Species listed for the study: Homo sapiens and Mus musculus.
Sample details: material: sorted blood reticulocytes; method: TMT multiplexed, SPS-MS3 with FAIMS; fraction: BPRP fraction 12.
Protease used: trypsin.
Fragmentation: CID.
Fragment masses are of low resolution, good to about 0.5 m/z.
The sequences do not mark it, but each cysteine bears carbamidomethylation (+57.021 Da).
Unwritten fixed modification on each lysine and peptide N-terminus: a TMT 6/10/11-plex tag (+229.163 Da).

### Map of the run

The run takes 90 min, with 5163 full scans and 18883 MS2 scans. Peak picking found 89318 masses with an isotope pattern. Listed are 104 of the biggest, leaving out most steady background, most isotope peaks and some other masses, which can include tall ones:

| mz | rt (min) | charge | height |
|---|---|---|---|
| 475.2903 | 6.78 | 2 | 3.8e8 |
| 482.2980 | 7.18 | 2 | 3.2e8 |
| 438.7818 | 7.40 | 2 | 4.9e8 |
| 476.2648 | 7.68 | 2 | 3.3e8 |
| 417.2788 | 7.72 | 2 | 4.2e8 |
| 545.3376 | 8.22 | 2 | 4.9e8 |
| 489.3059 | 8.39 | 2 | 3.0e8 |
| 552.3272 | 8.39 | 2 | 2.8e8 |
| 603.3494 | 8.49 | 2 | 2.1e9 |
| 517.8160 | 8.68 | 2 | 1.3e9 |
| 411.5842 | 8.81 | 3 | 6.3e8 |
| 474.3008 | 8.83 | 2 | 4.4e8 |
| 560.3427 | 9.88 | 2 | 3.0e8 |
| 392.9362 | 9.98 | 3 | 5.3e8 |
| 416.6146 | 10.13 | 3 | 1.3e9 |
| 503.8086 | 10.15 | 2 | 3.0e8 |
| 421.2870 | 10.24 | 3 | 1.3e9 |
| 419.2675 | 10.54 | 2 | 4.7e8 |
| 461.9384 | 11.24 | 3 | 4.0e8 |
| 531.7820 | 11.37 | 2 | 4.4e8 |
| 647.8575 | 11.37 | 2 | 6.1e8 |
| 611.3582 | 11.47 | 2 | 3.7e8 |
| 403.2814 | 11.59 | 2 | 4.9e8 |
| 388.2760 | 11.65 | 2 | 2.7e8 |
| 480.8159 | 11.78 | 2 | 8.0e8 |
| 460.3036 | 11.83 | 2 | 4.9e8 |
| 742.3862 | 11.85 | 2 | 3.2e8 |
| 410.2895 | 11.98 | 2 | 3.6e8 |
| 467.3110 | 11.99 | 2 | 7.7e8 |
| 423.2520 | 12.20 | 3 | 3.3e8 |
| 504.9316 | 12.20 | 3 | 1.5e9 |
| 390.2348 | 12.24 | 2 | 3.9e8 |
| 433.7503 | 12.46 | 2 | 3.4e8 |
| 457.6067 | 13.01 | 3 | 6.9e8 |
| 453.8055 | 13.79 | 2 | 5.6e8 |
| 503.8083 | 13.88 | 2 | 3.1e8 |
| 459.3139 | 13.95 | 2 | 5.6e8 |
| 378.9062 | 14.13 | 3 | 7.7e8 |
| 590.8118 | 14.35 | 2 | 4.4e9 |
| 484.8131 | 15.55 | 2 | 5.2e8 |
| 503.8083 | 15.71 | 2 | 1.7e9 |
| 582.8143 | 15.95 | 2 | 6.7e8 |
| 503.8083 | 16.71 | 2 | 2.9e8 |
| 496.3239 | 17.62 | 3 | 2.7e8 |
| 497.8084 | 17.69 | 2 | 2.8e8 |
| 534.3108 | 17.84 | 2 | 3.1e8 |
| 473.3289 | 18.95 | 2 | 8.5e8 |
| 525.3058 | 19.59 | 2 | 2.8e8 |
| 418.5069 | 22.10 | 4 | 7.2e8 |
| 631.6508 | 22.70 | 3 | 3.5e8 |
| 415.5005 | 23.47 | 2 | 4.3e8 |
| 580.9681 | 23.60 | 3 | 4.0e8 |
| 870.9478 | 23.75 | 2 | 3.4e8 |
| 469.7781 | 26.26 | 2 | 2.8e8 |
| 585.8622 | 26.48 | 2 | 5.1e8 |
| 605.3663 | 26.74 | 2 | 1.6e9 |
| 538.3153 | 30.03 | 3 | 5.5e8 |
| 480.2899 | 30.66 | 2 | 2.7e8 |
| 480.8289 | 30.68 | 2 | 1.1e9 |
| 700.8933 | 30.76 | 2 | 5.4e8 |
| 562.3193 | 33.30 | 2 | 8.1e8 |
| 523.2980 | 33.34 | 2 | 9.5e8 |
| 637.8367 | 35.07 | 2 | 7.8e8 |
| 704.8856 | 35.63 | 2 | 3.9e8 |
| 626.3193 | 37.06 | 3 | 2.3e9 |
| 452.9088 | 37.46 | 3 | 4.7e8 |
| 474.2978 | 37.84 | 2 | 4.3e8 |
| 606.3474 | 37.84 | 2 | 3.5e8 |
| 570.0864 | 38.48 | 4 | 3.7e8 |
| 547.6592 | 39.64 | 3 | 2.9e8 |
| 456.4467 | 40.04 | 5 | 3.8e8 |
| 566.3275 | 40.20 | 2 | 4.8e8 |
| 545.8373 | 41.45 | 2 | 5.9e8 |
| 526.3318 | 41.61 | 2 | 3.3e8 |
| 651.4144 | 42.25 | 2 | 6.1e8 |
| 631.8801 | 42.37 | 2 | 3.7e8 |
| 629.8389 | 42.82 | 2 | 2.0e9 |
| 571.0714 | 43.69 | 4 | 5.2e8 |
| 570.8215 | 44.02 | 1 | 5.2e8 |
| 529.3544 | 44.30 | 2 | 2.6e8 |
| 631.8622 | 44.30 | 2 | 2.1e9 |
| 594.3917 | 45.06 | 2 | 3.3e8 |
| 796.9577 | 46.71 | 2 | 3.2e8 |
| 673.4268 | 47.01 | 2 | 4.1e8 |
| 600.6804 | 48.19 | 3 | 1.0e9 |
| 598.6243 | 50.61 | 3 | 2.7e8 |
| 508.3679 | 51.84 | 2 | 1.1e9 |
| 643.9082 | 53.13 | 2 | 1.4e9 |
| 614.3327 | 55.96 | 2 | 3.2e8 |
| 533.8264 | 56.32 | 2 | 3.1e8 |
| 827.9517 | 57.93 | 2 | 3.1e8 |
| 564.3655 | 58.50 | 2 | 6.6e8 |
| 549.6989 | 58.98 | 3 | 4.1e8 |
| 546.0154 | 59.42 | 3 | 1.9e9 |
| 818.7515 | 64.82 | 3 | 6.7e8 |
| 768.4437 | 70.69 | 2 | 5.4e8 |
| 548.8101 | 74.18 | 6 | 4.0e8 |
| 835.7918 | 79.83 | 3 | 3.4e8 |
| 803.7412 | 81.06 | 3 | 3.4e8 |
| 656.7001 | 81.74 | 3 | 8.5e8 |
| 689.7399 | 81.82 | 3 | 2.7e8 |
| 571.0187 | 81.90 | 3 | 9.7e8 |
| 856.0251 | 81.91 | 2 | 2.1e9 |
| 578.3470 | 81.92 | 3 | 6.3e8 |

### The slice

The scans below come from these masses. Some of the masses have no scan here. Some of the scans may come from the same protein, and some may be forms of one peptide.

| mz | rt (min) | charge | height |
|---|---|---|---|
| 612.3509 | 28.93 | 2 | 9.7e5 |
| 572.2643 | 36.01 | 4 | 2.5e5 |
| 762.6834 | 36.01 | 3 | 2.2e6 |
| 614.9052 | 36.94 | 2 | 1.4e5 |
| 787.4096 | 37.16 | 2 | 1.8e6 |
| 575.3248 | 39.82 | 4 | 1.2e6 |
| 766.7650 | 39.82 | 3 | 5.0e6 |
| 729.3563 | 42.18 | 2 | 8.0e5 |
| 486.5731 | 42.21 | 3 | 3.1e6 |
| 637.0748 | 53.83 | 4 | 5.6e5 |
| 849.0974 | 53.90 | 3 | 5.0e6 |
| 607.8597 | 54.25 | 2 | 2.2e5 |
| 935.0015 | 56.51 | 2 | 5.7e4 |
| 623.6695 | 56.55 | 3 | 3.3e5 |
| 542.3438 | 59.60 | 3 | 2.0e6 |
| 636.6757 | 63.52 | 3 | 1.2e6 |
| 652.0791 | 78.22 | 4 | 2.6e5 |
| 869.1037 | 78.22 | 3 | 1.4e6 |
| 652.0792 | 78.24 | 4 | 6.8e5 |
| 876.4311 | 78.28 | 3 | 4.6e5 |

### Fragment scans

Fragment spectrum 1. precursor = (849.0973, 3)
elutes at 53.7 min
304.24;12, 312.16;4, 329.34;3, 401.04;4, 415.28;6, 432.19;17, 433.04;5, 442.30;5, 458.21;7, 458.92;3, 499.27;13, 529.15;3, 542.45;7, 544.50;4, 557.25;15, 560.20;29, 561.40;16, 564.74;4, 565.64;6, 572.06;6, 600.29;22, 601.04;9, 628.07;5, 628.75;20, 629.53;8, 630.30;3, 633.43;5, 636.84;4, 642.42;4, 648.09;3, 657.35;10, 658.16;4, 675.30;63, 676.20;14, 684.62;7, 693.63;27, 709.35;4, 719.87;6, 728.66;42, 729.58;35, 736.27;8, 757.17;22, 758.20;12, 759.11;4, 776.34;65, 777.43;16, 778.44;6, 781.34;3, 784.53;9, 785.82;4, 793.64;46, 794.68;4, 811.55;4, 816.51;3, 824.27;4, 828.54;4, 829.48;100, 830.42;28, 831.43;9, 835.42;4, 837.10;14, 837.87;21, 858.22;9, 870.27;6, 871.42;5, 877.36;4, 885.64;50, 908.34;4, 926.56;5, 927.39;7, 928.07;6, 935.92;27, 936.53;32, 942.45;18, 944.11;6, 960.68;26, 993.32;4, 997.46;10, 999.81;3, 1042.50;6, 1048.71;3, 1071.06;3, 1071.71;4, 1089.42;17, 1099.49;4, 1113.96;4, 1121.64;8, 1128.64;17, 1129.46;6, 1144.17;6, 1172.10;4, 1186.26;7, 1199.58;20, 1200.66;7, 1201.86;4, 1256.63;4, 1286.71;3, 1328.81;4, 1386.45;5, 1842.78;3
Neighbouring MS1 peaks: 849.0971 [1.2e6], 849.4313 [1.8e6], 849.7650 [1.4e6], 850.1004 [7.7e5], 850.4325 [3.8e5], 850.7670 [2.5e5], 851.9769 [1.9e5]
Candidates:
* VLSQATPAMAGEAELATDQQER (high, 99%)
Protein: Hsp70-binding protein 1 (Hspbp1, Q99P31)
Peaks accounted for:
| m/z | ion |
|---|---|
| 304.24 | y2 |
| 432.19 | y3 |
| 433.04 | y3+i |
| 442.30 | b2 |
| 499.27 | b8^2 |
| 560.20 | y4 |
| 600.29 | b10^2 |
| 628.75 | b11^2 |
| 657.35 | b4 |
| 658.16 | b4+i |
| 675.30 | y5 |
| 676.20 | y5+i |
| 693.63 | b12^2 |
| 709.35 | y13^2 |
| 719.87 | b13-H2O^2 |
| 728.66 | b13^2 |
| 776.34 | y6 |
| 777.43 | y6+i |
| 784.53 | b14-H2O^2 |
| 793.64 | b14^2 |
| 811.55 | b6-H2O |
| 829.48 | b6 |
| 830.42 | b6+i |
| 885.64 | b16^2 |
| 926.56 | b7 |
| 935.92 | b17^2 or y18-H2O^2 |
| 942.45 | y8-H2O |
| 997.46 | b8 |
| 1089.42 | y9 |
| 1121.64 | b20^2 |
| 1128.64 | b9 |
| 1129.46 | b9+i |
| 1186.26 | b21^2 |
| 1199.58 | b10 |
| 1200.66 | b10+i |
| 1256.63 | b11 |

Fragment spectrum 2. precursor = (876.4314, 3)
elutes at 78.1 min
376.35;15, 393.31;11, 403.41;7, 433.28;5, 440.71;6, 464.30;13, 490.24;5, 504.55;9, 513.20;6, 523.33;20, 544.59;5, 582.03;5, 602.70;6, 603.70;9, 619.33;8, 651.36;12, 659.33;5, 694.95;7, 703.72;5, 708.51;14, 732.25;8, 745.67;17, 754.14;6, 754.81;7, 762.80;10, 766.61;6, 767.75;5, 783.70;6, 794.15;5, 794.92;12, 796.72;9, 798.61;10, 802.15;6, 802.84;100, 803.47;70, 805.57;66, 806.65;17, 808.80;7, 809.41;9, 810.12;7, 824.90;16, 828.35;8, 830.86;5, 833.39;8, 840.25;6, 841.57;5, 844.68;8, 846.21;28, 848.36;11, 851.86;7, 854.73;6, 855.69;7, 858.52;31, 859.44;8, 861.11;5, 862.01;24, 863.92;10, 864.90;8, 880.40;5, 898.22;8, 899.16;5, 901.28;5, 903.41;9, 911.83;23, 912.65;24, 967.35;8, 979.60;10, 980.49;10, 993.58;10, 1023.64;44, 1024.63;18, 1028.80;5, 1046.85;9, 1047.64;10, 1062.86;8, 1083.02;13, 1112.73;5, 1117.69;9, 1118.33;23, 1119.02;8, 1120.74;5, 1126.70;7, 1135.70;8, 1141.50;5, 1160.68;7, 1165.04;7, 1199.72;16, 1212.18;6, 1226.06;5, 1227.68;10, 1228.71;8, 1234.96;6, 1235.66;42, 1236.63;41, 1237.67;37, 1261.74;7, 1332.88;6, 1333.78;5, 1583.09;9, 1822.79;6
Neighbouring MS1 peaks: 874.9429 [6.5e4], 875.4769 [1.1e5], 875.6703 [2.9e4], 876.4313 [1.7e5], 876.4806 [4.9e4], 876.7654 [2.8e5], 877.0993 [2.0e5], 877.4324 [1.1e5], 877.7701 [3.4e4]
Candidates: not identified

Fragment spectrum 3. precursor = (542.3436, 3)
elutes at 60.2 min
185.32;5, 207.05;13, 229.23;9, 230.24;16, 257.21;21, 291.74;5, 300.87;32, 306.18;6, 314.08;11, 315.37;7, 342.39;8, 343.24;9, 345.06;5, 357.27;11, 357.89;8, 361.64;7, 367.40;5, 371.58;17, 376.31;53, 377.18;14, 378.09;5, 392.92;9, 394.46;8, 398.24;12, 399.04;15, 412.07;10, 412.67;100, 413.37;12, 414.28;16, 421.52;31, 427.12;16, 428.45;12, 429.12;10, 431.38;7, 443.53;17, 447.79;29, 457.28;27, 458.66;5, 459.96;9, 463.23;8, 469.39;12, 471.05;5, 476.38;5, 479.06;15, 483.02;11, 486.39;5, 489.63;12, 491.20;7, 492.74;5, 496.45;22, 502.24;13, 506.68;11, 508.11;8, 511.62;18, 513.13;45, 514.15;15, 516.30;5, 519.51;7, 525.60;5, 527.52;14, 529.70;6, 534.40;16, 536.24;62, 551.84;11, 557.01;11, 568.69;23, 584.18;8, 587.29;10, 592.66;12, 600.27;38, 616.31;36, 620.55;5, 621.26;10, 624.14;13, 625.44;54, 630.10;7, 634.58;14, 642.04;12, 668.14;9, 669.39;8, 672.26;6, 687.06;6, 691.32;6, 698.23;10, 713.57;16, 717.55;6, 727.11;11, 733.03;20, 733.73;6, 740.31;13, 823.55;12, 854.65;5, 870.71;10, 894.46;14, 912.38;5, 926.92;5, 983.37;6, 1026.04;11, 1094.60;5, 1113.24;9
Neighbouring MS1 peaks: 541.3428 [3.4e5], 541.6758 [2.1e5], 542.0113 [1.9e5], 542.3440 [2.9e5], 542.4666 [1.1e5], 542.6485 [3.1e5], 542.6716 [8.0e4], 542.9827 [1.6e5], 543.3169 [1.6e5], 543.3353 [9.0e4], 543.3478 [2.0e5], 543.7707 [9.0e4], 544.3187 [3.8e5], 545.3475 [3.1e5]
Candidates:
* LVAGVATALSHK (high, 99%)
Protein: Hemoglobin subunit epsilon-Y2 (Hbb-y, P02104) (or a close relative)
Peaks accounted for:
| m/z | ion |
|---|---|
| 257.21 | y2^2 or b3^2 |
| 300.87 | y3^2 |
| 343.24 | b1 |
| 357.27 | y4^2 |
| 376.31 | y1 |
| 377.18 | y1+i |
| 414.28 | a2 |
| 421.52 | b7^2 |
| 428.45 | y11^3 |
| 443.53 | y6^2 |
| 479.06 | y7^2 |
| 513.13 | y2 or b9^2 |
| 536.24 | prec-H2O^3 |
| 557.01 | b10^2 or y9^2 |
| 592.66 | y10^2 |
| 600.27 | y3 |
| 616.31 | b11-H2O^2 |
| 625.44 | b11^2 |
| 642.04 | y11^2 |
| 669.39 | b5 |
| 713.57 | y4 |
| 740.31 | b6 |
| 912.38 | b8 |

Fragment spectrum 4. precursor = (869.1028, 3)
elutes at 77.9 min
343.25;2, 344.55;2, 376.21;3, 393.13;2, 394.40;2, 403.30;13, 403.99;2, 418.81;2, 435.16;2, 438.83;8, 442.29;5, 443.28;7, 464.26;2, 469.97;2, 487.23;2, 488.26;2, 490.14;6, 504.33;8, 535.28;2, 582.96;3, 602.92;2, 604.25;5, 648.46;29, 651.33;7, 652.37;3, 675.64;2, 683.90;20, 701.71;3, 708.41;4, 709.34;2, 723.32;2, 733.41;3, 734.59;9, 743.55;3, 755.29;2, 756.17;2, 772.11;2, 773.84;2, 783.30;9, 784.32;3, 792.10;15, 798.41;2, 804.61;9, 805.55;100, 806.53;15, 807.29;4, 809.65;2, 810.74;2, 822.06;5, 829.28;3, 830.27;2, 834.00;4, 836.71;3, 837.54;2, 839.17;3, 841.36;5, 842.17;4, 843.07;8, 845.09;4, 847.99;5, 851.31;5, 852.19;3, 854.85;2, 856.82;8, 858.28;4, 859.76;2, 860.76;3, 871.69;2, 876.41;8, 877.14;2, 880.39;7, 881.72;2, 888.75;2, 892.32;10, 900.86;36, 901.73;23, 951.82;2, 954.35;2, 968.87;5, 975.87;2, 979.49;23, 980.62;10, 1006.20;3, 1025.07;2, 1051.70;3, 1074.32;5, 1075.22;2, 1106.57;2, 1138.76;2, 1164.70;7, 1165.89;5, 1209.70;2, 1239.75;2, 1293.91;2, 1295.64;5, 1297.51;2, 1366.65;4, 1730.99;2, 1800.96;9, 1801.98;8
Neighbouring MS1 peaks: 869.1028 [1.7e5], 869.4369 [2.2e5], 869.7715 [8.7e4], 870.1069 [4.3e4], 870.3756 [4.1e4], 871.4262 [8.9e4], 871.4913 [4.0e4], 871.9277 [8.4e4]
Candidates:
* YAACNAVGQMATDFAPGFQK (high, 99%)
Protein: Importin-5 (Ipo5, Q8BKC5)
Peaks accounted for:
| m/z | ion |
|---|---|
| 376.21 | y1 |
| 403.30 | y5^2 |
| 438.83 | y6^2 |
| 504.33 | y2 |
| 535.28 | b3 |
| 648.46 | b10^2 |
| 651.33 | y3 |
| 652.37 | y3+i |
| 683.90 | b11^2 |
| 708.41 | y4 |
| 709.34 | y4+i |
| 734.59 | b12^2 |
| 783.30 | b13-H2O^2 or b13-NH3^2 |
| 792.10 | b13^2 |
| 805.55 | y5 |
| 806.53 | y5+i |
| 876.41 | y6 |
| 880.39 | b6 |
| 892.32 | b15-H2O^2 or b15-NH3^2 |
| 900.86 | b15^2 |
| 979.49 | b7 |
| 980.62 | b7+i |
| 1051.70 | b18^2 |
| 1164.70 | b9 |
| 1165.89 | b9+i |
| 1295.64 | b10 |
| 1366.65 | b11 |
| 1800.96 | b15 |
| 1801.98 | b15+i |

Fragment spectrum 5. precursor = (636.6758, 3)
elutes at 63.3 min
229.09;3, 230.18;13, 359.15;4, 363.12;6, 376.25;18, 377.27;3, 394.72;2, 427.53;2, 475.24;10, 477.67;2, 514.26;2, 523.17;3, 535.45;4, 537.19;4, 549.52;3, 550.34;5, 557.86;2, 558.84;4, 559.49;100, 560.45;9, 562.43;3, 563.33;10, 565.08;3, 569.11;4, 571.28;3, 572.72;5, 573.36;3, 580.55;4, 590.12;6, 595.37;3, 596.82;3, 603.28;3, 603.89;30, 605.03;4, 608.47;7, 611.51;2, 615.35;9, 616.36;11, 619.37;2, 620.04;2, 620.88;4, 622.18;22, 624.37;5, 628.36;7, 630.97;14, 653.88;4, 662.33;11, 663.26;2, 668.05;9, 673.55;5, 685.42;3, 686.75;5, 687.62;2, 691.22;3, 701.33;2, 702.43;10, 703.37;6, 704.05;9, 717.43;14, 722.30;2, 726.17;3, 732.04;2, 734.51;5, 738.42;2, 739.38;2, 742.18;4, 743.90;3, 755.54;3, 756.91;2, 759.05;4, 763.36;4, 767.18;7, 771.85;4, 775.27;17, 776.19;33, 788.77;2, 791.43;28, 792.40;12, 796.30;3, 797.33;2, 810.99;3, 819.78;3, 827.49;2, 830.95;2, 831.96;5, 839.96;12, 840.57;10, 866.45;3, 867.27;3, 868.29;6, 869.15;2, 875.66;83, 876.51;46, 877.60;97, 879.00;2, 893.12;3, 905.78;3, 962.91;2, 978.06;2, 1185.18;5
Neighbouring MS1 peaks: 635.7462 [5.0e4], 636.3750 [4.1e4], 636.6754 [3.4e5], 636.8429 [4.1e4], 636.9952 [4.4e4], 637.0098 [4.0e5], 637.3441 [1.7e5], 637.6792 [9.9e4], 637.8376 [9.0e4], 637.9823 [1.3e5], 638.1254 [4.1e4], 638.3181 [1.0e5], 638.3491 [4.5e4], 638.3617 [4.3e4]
Candidates:
* EGFVEYTEQVVK plus a sodium ion in place of a proton (+21.982 Da), site not determined (fairly high, 90%)
Protein: Importin-5 (Ipo5, Q8BKC5) (or a close relative)
Peaks accounted for:
| m/z | ion |
|---|---|
| 359.15 | b1 |
| 376.25 | y1 |
| 377.27 | y1+i |
| 475.24 | y2 |
| 559.49 | y7^2 |
| 563.33 | b3 |
| 603.89 | b8^2 |
| 630.97 | prec-H2O^3 |
| 662.33 | b4 |
| 663.26 | b4+i |
| 668.05 | b9^2 |
| 685.42 | y4-NH3 |
| 702.43 | y4 |
| 717.43 | b10^2 |
| 775.27 | y11^2 |
| 791.43 | b5 |
| 792.40 | b5+i |

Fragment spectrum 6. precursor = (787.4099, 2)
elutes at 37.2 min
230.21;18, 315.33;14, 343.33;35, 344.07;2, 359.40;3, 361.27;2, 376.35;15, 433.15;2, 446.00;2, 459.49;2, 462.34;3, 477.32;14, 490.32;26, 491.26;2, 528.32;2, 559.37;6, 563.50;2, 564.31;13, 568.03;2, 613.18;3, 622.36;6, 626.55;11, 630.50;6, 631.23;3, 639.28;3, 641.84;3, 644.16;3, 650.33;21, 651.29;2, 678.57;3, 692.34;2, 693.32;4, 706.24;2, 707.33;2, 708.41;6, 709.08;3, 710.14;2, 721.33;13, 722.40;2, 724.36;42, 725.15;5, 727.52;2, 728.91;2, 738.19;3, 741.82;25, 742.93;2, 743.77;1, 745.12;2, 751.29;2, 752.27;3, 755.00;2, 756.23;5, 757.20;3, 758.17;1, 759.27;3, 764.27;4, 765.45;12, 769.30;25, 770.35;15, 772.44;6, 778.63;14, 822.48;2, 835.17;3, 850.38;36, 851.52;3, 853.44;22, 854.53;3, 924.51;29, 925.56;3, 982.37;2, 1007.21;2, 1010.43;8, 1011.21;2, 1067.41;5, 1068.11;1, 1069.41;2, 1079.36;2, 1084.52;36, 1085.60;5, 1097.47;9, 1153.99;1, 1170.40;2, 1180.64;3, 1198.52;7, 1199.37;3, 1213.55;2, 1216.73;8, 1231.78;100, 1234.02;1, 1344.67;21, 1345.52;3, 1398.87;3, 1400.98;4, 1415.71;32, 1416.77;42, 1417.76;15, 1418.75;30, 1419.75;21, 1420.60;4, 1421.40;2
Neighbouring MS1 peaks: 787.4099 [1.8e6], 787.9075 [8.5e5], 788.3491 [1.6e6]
Candidates:
* IFCAECSTK (high, 99%)
Protein: Early endosome antigen 1 (Eea1, Q8BL66)
Peaks accounted for:
| m/z | ion |
|---|---|
| 315.33 | a1 |
| 343.33 | b1 |
| 376.35 | y1 |
| 462.34 | a2 |
| 477.32 | y2 |
| 490.32 | b2 |
| 491.26 | b2+i |
| 564.31 | y3 |
| 622.36 | a3 |
| 650.33 | b3 |
| 651.29 | b3+i |
| 707.33 | y4-NH3 |
| 721.33 | b4 |
| 722.40 | b4+i |
| 724.36 | y4 |
| 778.63 | prec-H2O^2 |
| 822.48 | a5 |
| 850.38 | b5 |
| 851.52 | b5+i |
| 853.44 | y5 |
| 854.53 | y5+i |
| 924.51 | y6 |
| 925.56 | y6+i |
| 1010.43 | b6 |
| 1067.41 | y7-NH3 |
| 1084.52 | y7 |
| 1085.60 | y7+i |
| 1097.47 | b7 |
| 1180.64 | b8-H2O |
| 1198.52 | b8 |
| 1199.37 | b8+i |
| 1231.78 | y8 |

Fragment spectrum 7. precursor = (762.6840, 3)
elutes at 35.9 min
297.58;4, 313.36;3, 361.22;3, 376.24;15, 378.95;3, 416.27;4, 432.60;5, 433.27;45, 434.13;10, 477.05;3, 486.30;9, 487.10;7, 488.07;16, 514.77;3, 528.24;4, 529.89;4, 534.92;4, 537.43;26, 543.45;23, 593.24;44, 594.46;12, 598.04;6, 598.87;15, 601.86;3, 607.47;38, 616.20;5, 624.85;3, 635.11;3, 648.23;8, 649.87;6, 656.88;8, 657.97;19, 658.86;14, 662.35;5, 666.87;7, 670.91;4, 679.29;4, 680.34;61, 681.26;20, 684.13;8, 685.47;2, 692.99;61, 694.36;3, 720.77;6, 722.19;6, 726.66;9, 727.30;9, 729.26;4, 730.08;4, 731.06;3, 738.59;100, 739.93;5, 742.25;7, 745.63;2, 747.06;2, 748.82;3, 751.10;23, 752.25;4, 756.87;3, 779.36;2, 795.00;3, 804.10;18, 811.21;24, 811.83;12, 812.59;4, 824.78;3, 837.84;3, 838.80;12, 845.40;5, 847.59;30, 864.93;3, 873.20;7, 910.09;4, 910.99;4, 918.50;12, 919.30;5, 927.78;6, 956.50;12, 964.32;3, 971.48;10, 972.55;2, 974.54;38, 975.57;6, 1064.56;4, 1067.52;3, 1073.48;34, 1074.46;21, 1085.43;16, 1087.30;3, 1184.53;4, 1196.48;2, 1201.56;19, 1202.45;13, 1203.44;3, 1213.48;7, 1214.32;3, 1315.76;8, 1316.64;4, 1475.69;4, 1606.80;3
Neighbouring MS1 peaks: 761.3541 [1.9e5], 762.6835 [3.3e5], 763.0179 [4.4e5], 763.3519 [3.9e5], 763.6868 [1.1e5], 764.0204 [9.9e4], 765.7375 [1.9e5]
Candidates:
* WAEDNEVQNCMSCGK (high, 99%)
Protein: Early endosome antigen 1 (Eea1, Q8BL66)
Peaks accounted for:
| m/z | ion |
|---|---|
| 376.24 | y1 |
| 433.27 | y2 |
| 434.13 | y2+i |
| 486.30 | y6^2 |
| 537.43 | b7^2 |
| 543.45 | y7^2 |
| 593.24 | y3 |
| 607.47 | y8^2 |
| 656.88 | y9^2 |
| 662.35 | y4-H2O |
| 680.34 | y4 |
| 681.26 | y4+i |
| 738.59 | b10^2 |
| 804.10 | b11^2 |
| 838.80 | b12-H2O^2 or b12-NH3^2 |
| 845.40 | b5 |
| 847.59 | b12^2 |
| 918.50 | b13-H2O^2 |
| 971.48 | y6 |
| 972.55 | y6+i |
| 974.54 | b6 |
| 975.57 | b6+i |
| 1073.48 | b7 |
| 1074.46 | b7+i |
| 1085.43 | y7 |
| 1184.53 | b8-NH3 |
| 1196.48 | y8-NH3 |
| 1201.56 | b8 |
| 1202.45 | b8+i |
| 1213.48 | y8 |
| 1214.32 | y8+i |
| 1475.69 | b10 |
| 1606.80 | b11 |

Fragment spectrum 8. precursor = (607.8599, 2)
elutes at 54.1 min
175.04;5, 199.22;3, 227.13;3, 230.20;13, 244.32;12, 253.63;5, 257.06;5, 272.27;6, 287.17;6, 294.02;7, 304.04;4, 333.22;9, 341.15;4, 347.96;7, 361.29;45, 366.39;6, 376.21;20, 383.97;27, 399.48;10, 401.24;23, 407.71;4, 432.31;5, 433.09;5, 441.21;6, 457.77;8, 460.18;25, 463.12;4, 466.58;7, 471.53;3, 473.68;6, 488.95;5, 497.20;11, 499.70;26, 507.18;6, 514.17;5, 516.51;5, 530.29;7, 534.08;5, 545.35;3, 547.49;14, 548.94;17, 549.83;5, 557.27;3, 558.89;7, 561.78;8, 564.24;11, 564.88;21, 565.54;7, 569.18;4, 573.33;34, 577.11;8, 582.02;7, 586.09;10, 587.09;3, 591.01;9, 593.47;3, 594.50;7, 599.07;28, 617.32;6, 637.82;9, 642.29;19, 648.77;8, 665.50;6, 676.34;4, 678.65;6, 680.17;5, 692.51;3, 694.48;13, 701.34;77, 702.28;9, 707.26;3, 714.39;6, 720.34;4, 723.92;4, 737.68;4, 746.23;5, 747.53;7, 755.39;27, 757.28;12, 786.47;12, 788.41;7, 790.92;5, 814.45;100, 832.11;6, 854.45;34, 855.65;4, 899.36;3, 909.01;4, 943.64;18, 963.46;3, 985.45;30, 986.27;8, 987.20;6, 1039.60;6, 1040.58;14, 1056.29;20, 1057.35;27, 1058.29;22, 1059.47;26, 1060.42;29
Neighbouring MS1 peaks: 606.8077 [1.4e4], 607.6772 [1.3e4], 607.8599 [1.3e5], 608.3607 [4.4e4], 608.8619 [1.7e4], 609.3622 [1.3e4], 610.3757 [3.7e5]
Candidates:
* MVLQLPER (high, 99%)
Protein: mRNA export factor (Rae1, Q8C570)
Peaks accounted for:
| m/z | ion |
|---|---|
| 175.04 | y1 |
| 304.04 | y2 |
| 333.22 | a1 |
| 361.29 | b1 |
| 401.24 | y3 |
| 432.31 | a2 |
| 460.18 | b2 |
| 497.20 | y4-NH3 |
| 514.17 | y4 |
| 545.35 | a3 |
| 573.33 | b3 |
| 599.07 | prec-H2O^2 |
| 642.29 | y5 |
| 701.34 | b4 |
| 702.28 | b4+i |
| 755.39 | y6 |
| 786.47 | a5 |
| 814.45 | b5 |
| 854.45 | y7 |
| 855.65 | y7+i |
| 1040.58 | b7 |

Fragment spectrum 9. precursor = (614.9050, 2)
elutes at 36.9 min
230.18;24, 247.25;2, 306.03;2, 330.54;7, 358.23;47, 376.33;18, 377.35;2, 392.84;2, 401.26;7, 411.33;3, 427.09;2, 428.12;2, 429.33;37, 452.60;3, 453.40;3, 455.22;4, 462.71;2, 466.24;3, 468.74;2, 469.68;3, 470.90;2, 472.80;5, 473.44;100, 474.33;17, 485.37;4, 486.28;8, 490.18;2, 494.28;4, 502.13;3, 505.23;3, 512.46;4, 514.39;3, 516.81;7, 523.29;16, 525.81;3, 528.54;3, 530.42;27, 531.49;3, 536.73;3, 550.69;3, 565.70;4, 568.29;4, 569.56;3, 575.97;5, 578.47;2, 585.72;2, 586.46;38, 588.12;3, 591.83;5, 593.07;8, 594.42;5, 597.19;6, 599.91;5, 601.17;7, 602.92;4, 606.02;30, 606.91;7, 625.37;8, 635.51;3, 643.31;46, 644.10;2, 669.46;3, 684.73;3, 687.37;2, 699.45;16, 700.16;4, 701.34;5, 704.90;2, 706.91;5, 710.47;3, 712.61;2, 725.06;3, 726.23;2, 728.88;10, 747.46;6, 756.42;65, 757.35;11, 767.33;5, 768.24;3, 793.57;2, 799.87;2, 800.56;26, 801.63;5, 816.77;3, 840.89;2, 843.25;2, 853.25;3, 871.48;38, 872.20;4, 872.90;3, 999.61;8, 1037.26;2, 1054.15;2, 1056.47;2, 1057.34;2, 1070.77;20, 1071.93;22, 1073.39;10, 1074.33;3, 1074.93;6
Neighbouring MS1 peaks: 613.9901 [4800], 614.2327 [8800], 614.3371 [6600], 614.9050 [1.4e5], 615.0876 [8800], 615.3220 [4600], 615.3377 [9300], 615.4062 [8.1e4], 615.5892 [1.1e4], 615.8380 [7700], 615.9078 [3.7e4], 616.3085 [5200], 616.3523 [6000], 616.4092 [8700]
Candidates:
* QATILPK (high, 99%)
Protein: Fatty acid synthase (Fasn, P19096) (or a close relative)
Peaks accounted for:
| m/z | ion |
|---|---|
| 358.23 | b1 |
| 376.33 | y1 |
| 377.35 | y1+i |
| 401.26 | a2 |
| 411.33 | b2-H2O |
| 429.33 | b2 |
| 473.44 | y2 |
| 474.33 | y2+i |
| 512.46 | b3-H2O |
| 530.42 | b3 |
| 531.49 | b3+i |
| 586.46 | y3 |
| 606.02 | prec-H2O^2 |
| 625.37 | b4-H2O |
| 643.31 | b4 |
| 699.45 | y4 |
| 756.42 | b5 |
| 757.35 | b5+i |
| 800.56 | y5 |
| 801.63 | y5+i |
| 871.48 | y6 |

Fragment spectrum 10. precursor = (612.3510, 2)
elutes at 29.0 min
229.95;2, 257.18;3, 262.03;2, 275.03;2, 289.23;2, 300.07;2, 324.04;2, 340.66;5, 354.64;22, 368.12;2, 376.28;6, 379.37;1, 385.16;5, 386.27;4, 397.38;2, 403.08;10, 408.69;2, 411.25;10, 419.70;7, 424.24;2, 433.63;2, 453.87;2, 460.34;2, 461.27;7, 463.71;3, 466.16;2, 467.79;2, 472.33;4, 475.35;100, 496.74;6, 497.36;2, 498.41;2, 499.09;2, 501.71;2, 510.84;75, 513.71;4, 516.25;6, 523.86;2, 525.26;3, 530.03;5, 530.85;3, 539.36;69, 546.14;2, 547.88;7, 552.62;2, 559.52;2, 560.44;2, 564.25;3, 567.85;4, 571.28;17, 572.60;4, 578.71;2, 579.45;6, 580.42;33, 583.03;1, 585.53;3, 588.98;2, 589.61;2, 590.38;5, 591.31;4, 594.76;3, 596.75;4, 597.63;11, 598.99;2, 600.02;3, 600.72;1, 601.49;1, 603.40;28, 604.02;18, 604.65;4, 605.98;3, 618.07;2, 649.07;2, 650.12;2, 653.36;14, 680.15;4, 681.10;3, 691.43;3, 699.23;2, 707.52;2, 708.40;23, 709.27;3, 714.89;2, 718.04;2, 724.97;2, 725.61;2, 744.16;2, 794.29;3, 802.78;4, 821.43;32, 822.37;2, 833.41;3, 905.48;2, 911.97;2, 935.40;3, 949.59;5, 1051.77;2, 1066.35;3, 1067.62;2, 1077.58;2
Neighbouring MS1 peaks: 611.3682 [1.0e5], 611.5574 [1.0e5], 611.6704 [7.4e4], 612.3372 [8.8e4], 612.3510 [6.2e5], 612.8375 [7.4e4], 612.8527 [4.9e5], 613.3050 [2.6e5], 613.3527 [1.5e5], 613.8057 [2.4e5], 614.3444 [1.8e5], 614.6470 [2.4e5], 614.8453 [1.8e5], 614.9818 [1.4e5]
Candidates:
* EIVHLQAGQ (low, 50%)
* EIVHIQAGQ (low, 50%)
Protein: Tubulin beta-4B chain (Tubb4b, P68372) (or a close relative)
Peaks accounted for (best match):
| m/z | ion |
|---|---|
| 257.18 | y3-H2O |
| 354.64 | b4^2 |
| 385.16 | y4-H2O |
| 403.08 | y4 |
| 411.25 | b5^2 |
| 472.33 | b2 |
| 475.35 | b6^2 |
| 510.84 | b7^2 |
| 516.25 | y5 |
| 539.36 | b8^2 |
| 571.28 | b3 |
| 603.40 | prec-H2O^2 |
| 604.02 | prec-NH3^2 |
| 653.36 | y6 |
| 708.40 | b4 |
| 709.27 | b4+i |
| 821.43 | b5 |
| 822.37 | b5+i |
| 949.59 | b6 |

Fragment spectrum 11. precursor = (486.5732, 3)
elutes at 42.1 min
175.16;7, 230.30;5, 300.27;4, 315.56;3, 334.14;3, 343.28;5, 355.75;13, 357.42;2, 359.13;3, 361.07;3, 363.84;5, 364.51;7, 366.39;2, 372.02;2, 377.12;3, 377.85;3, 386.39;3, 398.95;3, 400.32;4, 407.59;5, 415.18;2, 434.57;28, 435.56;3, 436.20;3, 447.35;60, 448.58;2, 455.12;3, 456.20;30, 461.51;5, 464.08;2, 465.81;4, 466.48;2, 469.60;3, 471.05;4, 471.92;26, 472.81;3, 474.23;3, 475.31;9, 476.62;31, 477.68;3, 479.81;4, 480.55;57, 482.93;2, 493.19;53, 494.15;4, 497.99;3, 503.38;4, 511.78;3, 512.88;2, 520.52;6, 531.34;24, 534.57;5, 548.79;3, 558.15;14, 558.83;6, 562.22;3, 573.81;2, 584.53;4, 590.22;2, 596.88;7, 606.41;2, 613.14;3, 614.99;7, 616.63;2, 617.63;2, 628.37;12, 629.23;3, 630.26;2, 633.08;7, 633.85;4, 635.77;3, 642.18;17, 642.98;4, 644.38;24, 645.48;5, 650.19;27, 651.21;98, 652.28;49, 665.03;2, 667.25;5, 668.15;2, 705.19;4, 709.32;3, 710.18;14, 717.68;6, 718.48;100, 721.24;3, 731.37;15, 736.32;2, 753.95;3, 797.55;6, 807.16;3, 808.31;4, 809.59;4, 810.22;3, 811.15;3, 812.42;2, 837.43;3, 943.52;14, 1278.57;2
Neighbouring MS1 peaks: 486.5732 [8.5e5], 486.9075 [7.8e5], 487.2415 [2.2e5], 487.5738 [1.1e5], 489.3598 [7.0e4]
Candidates:
* LGMLSPDGTCR plus a sodium ion in place of a proton (+21.982 Da), site not determined (fairly high, 90%)
Protein: Fatty acid synthase (Fasn, P19096)
Peaks accounted for:
| m/z | ion |
|---|---|
| 175.16 | y1 |
| 315.56 | y5^2 |
| 343.28 | b1 |
| 400.32 | b2 |
| 436.20 | y3 |
| 480.55 | prec-H2O^3 |
| 493.19 | y4 |
| 494.15 | y4+i |
| 511.78 | b8^2 |
| 531.34 | b3 |
| 558.15 | y10^2 |
| 562.22 | b9^2 |
| 642.18 | b10^2 |
| 644.38 | b4 |
| 645.48 | b4+i |
| 710.18 | y6-NH3 |
| 731.37 | b5 |

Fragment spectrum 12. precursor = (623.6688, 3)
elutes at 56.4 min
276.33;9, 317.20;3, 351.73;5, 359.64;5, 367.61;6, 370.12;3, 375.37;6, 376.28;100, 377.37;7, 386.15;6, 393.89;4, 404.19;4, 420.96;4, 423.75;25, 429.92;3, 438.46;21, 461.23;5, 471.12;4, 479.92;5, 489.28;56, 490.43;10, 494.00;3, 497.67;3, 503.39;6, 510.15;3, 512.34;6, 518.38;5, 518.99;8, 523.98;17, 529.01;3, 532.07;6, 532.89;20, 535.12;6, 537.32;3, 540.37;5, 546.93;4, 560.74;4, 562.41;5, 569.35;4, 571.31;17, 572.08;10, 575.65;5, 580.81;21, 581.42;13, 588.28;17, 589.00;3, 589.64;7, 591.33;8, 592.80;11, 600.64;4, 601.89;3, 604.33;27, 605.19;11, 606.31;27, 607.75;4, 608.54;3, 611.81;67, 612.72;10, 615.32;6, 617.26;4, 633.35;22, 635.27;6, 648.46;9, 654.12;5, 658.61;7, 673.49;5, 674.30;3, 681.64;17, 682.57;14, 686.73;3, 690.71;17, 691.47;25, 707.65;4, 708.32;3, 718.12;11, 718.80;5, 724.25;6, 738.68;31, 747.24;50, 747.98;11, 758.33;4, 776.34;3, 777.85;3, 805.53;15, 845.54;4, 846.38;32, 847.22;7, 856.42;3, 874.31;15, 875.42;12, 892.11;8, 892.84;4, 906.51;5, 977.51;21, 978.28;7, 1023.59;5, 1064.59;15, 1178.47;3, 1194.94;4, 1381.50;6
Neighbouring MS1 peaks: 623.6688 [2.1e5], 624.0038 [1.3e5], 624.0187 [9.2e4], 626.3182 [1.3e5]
Candidates:
* NNLFQMSNSDIK (high, 99%)
Protein: Transmembrane anterior posterior transformation protein 1 (Tapt1, Q4VBD2)
Peaks accounted for:
| m/z | ion |
|---|---|
| 376.28 | y1 |
| 377.37 | y1+i |
| 423.75 | b5^2 |
| 489.28 | y2 or b6^2 |
| 512.34 | y7^2 |
| 523.98 | b7-H2O^2 |
| 532.89 | b7^2 |
| 571.31 | b3 |
| 580.81 | b8-H2O^2 |
| 604.33 | y3 |
| 605.19 | y3+i |
| 633.35 | b9^2 |
| 673.49 | y4-H2O |
| 690.71 | b10^2 |
| 691.47 | y4 |
| 738.68 | b11-H2O^2 |
| 747.24 | b11^2 |
| 805.53 | y5 |
| 846.38 | b5 |
| 847.22 | b5+i |
| 977.51 | b6 |
| 1023.59 | y7 |
| 1064.59 | b7 |
| 1178.47 | b8 |

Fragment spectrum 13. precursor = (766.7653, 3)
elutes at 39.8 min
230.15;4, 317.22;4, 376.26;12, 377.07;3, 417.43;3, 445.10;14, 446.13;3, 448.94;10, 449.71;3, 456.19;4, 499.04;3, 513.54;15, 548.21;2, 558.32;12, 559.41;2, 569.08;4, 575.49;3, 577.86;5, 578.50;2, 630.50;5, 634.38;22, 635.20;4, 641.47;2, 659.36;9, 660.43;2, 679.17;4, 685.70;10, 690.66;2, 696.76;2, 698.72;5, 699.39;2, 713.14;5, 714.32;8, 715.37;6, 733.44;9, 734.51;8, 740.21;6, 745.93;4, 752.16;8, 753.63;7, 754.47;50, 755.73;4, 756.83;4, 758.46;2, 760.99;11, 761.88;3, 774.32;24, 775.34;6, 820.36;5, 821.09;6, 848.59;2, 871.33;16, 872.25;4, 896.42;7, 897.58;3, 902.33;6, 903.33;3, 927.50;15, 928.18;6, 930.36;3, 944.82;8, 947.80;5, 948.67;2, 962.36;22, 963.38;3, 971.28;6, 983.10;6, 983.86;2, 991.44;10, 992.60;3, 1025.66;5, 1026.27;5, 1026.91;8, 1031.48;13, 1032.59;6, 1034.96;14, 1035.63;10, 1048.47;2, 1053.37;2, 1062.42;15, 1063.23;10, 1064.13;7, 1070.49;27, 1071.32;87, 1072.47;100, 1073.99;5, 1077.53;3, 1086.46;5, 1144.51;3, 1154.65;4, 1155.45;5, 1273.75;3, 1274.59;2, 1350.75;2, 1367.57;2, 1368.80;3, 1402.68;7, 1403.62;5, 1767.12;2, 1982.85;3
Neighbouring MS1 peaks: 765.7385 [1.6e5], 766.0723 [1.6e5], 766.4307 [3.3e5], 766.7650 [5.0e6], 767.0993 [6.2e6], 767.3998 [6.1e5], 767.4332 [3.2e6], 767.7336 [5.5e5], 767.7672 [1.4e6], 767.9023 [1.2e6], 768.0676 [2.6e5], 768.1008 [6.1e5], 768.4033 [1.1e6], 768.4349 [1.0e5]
Candidates:
* SQLTDQELEEYKK (high, 99%)
Protein: Beta-adducin (Add2, Q9QYB8)
Peaks accounted for:
| m/z | ion |
|---|---|
| 317.22 | b1 |
| 376.26 | y1 |
| 377.07 | y1+i |
| 445.10 | b2 |
| 446.13 | b2+i |
| 448.94 | y3^2 |
| 513.54 | y4^2 |
| 558.32 | b3 |
| 559.41 | b3+i |
| 577.86 | y5^2 |
| 634.38 | y6^2 |
| 659.36 | b4 |
| 660.43 | b4+i |
| 733.44 | y2 |
| 760.99 | prec-H2O^3 |
| 774.32 | b5 or b11-H2O^2 |
| 820.36 | y9^2 |
| 871.33 | y10^2 |
| 902.33 | b6 |
| 903.33 | b6+i |
| 927.50 | y11^2 |
| 962.36 | b12^2 |
| 991.44 | y12^2 |
| 1025.66 | y4 |
| 1031.48 | b7 |
| 1032.59 | b7+i |
| 1144.51 | b8 |
| 1154.65 | y5 |
| 1273.75 | b9 |
| 1274.59 | b9+i |
| 1402.68 | b10 |
| 1403.62 | b10+i |

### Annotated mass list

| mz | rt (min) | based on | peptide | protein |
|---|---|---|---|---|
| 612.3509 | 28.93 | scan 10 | EIVHLQAGQ (I or L uncertain) | Tubb4b (or a close relative) |
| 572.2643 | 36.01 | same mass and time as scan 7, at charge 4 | WAEDNEVQNCMSCGK | Eea1 |
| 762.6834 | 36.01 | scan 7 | WAEDNEVQNCMSCGK | Eea1 |
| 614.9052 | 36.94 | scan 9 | QATILPK | Fasn (or a close relative) |
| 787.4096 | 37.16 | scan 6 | IFCAECSTK | Eea1 |
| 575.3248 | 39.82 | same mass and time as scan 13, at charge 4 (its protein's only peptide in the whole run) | SQLTDQELEEYKK | Add2 (rests on one peptide) |
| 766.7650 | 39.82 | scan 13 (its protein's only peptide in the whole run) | SQLTDQELEEYKK | Add2 (rests on one peptide) |
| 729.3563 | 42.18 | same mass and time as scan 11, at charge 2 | LGMLSPDGTCR plus a sodium ion in place of a proton (+21.982 Da), site not determined | Fasn |
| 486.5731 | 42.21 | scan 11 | LGMLSPDGTCR, carrying a sodium ion in place of a proton (+21.982 Da) at an undetermined site | Fasn |
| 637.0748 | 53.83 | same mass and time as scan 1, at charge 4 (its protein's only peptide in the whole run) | VLSQATPAMAGEAELATDQQER | Hspbp1 (rests on one peptide) |
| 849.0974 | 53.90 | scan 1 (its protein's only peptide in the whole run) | VLSQATPAMAGEAELATDQQER | Hspbp1 (rests on one peptide) |
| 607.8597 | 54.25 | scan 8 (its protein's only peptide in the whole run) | MVLQLPER | Rae1 (rests on one peptide) |
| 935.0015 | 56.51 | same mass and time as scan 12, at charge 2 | NNLFQMSNSDIK | Tapt1 |
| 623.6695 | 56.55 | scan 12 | NNLFQMSNSDIK | Tapt1 |
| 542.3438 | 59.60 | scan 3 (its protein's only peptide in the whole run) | LVAGVATALSHK | Hbb-y (or a close relative) (rests on one peptide) |
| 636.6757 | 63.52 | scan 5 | EGFVEYTEQVVK with a sodium ion in place of a proton (+21.982 Da); the site is not settled | Ipo5 (or a close relative) |
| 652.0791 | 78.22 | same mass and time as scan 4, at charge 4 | YAACNAVGQMATDFAPGFQK | Ipo5 |
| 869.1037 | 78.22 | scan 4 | YAACNAVGQMATDFAPGFQK | Ipo5 |
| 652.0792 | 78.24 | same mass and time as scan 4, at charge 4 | YAACNAVGQMATDFAPGFQK | Ipo5 |
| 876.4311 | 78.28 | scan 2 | no label | - |

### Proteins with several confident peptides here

- Scans 4 and 5: 2 peptides of Importin-5 (Ipo5, Q8BKC5). These scans cover residues 417-436 and 694-705 of its 1097 residues. 1 of the peptides could also come from a close relative.
- Scans 6 and 7: 2 peptides of Early endosome antigen 1 (Eea1, Q8BL66). These scans cover residues 1349-1363 and 1380-1388 of its 1411 residues.
- Scans 9 and 11: 2 peptides of Fatty acid synthase (Fasn, P19096). These scans cover residues 203-213 and 921-927 of its 2504 residues. 1 of the peptides could also come from a close relative.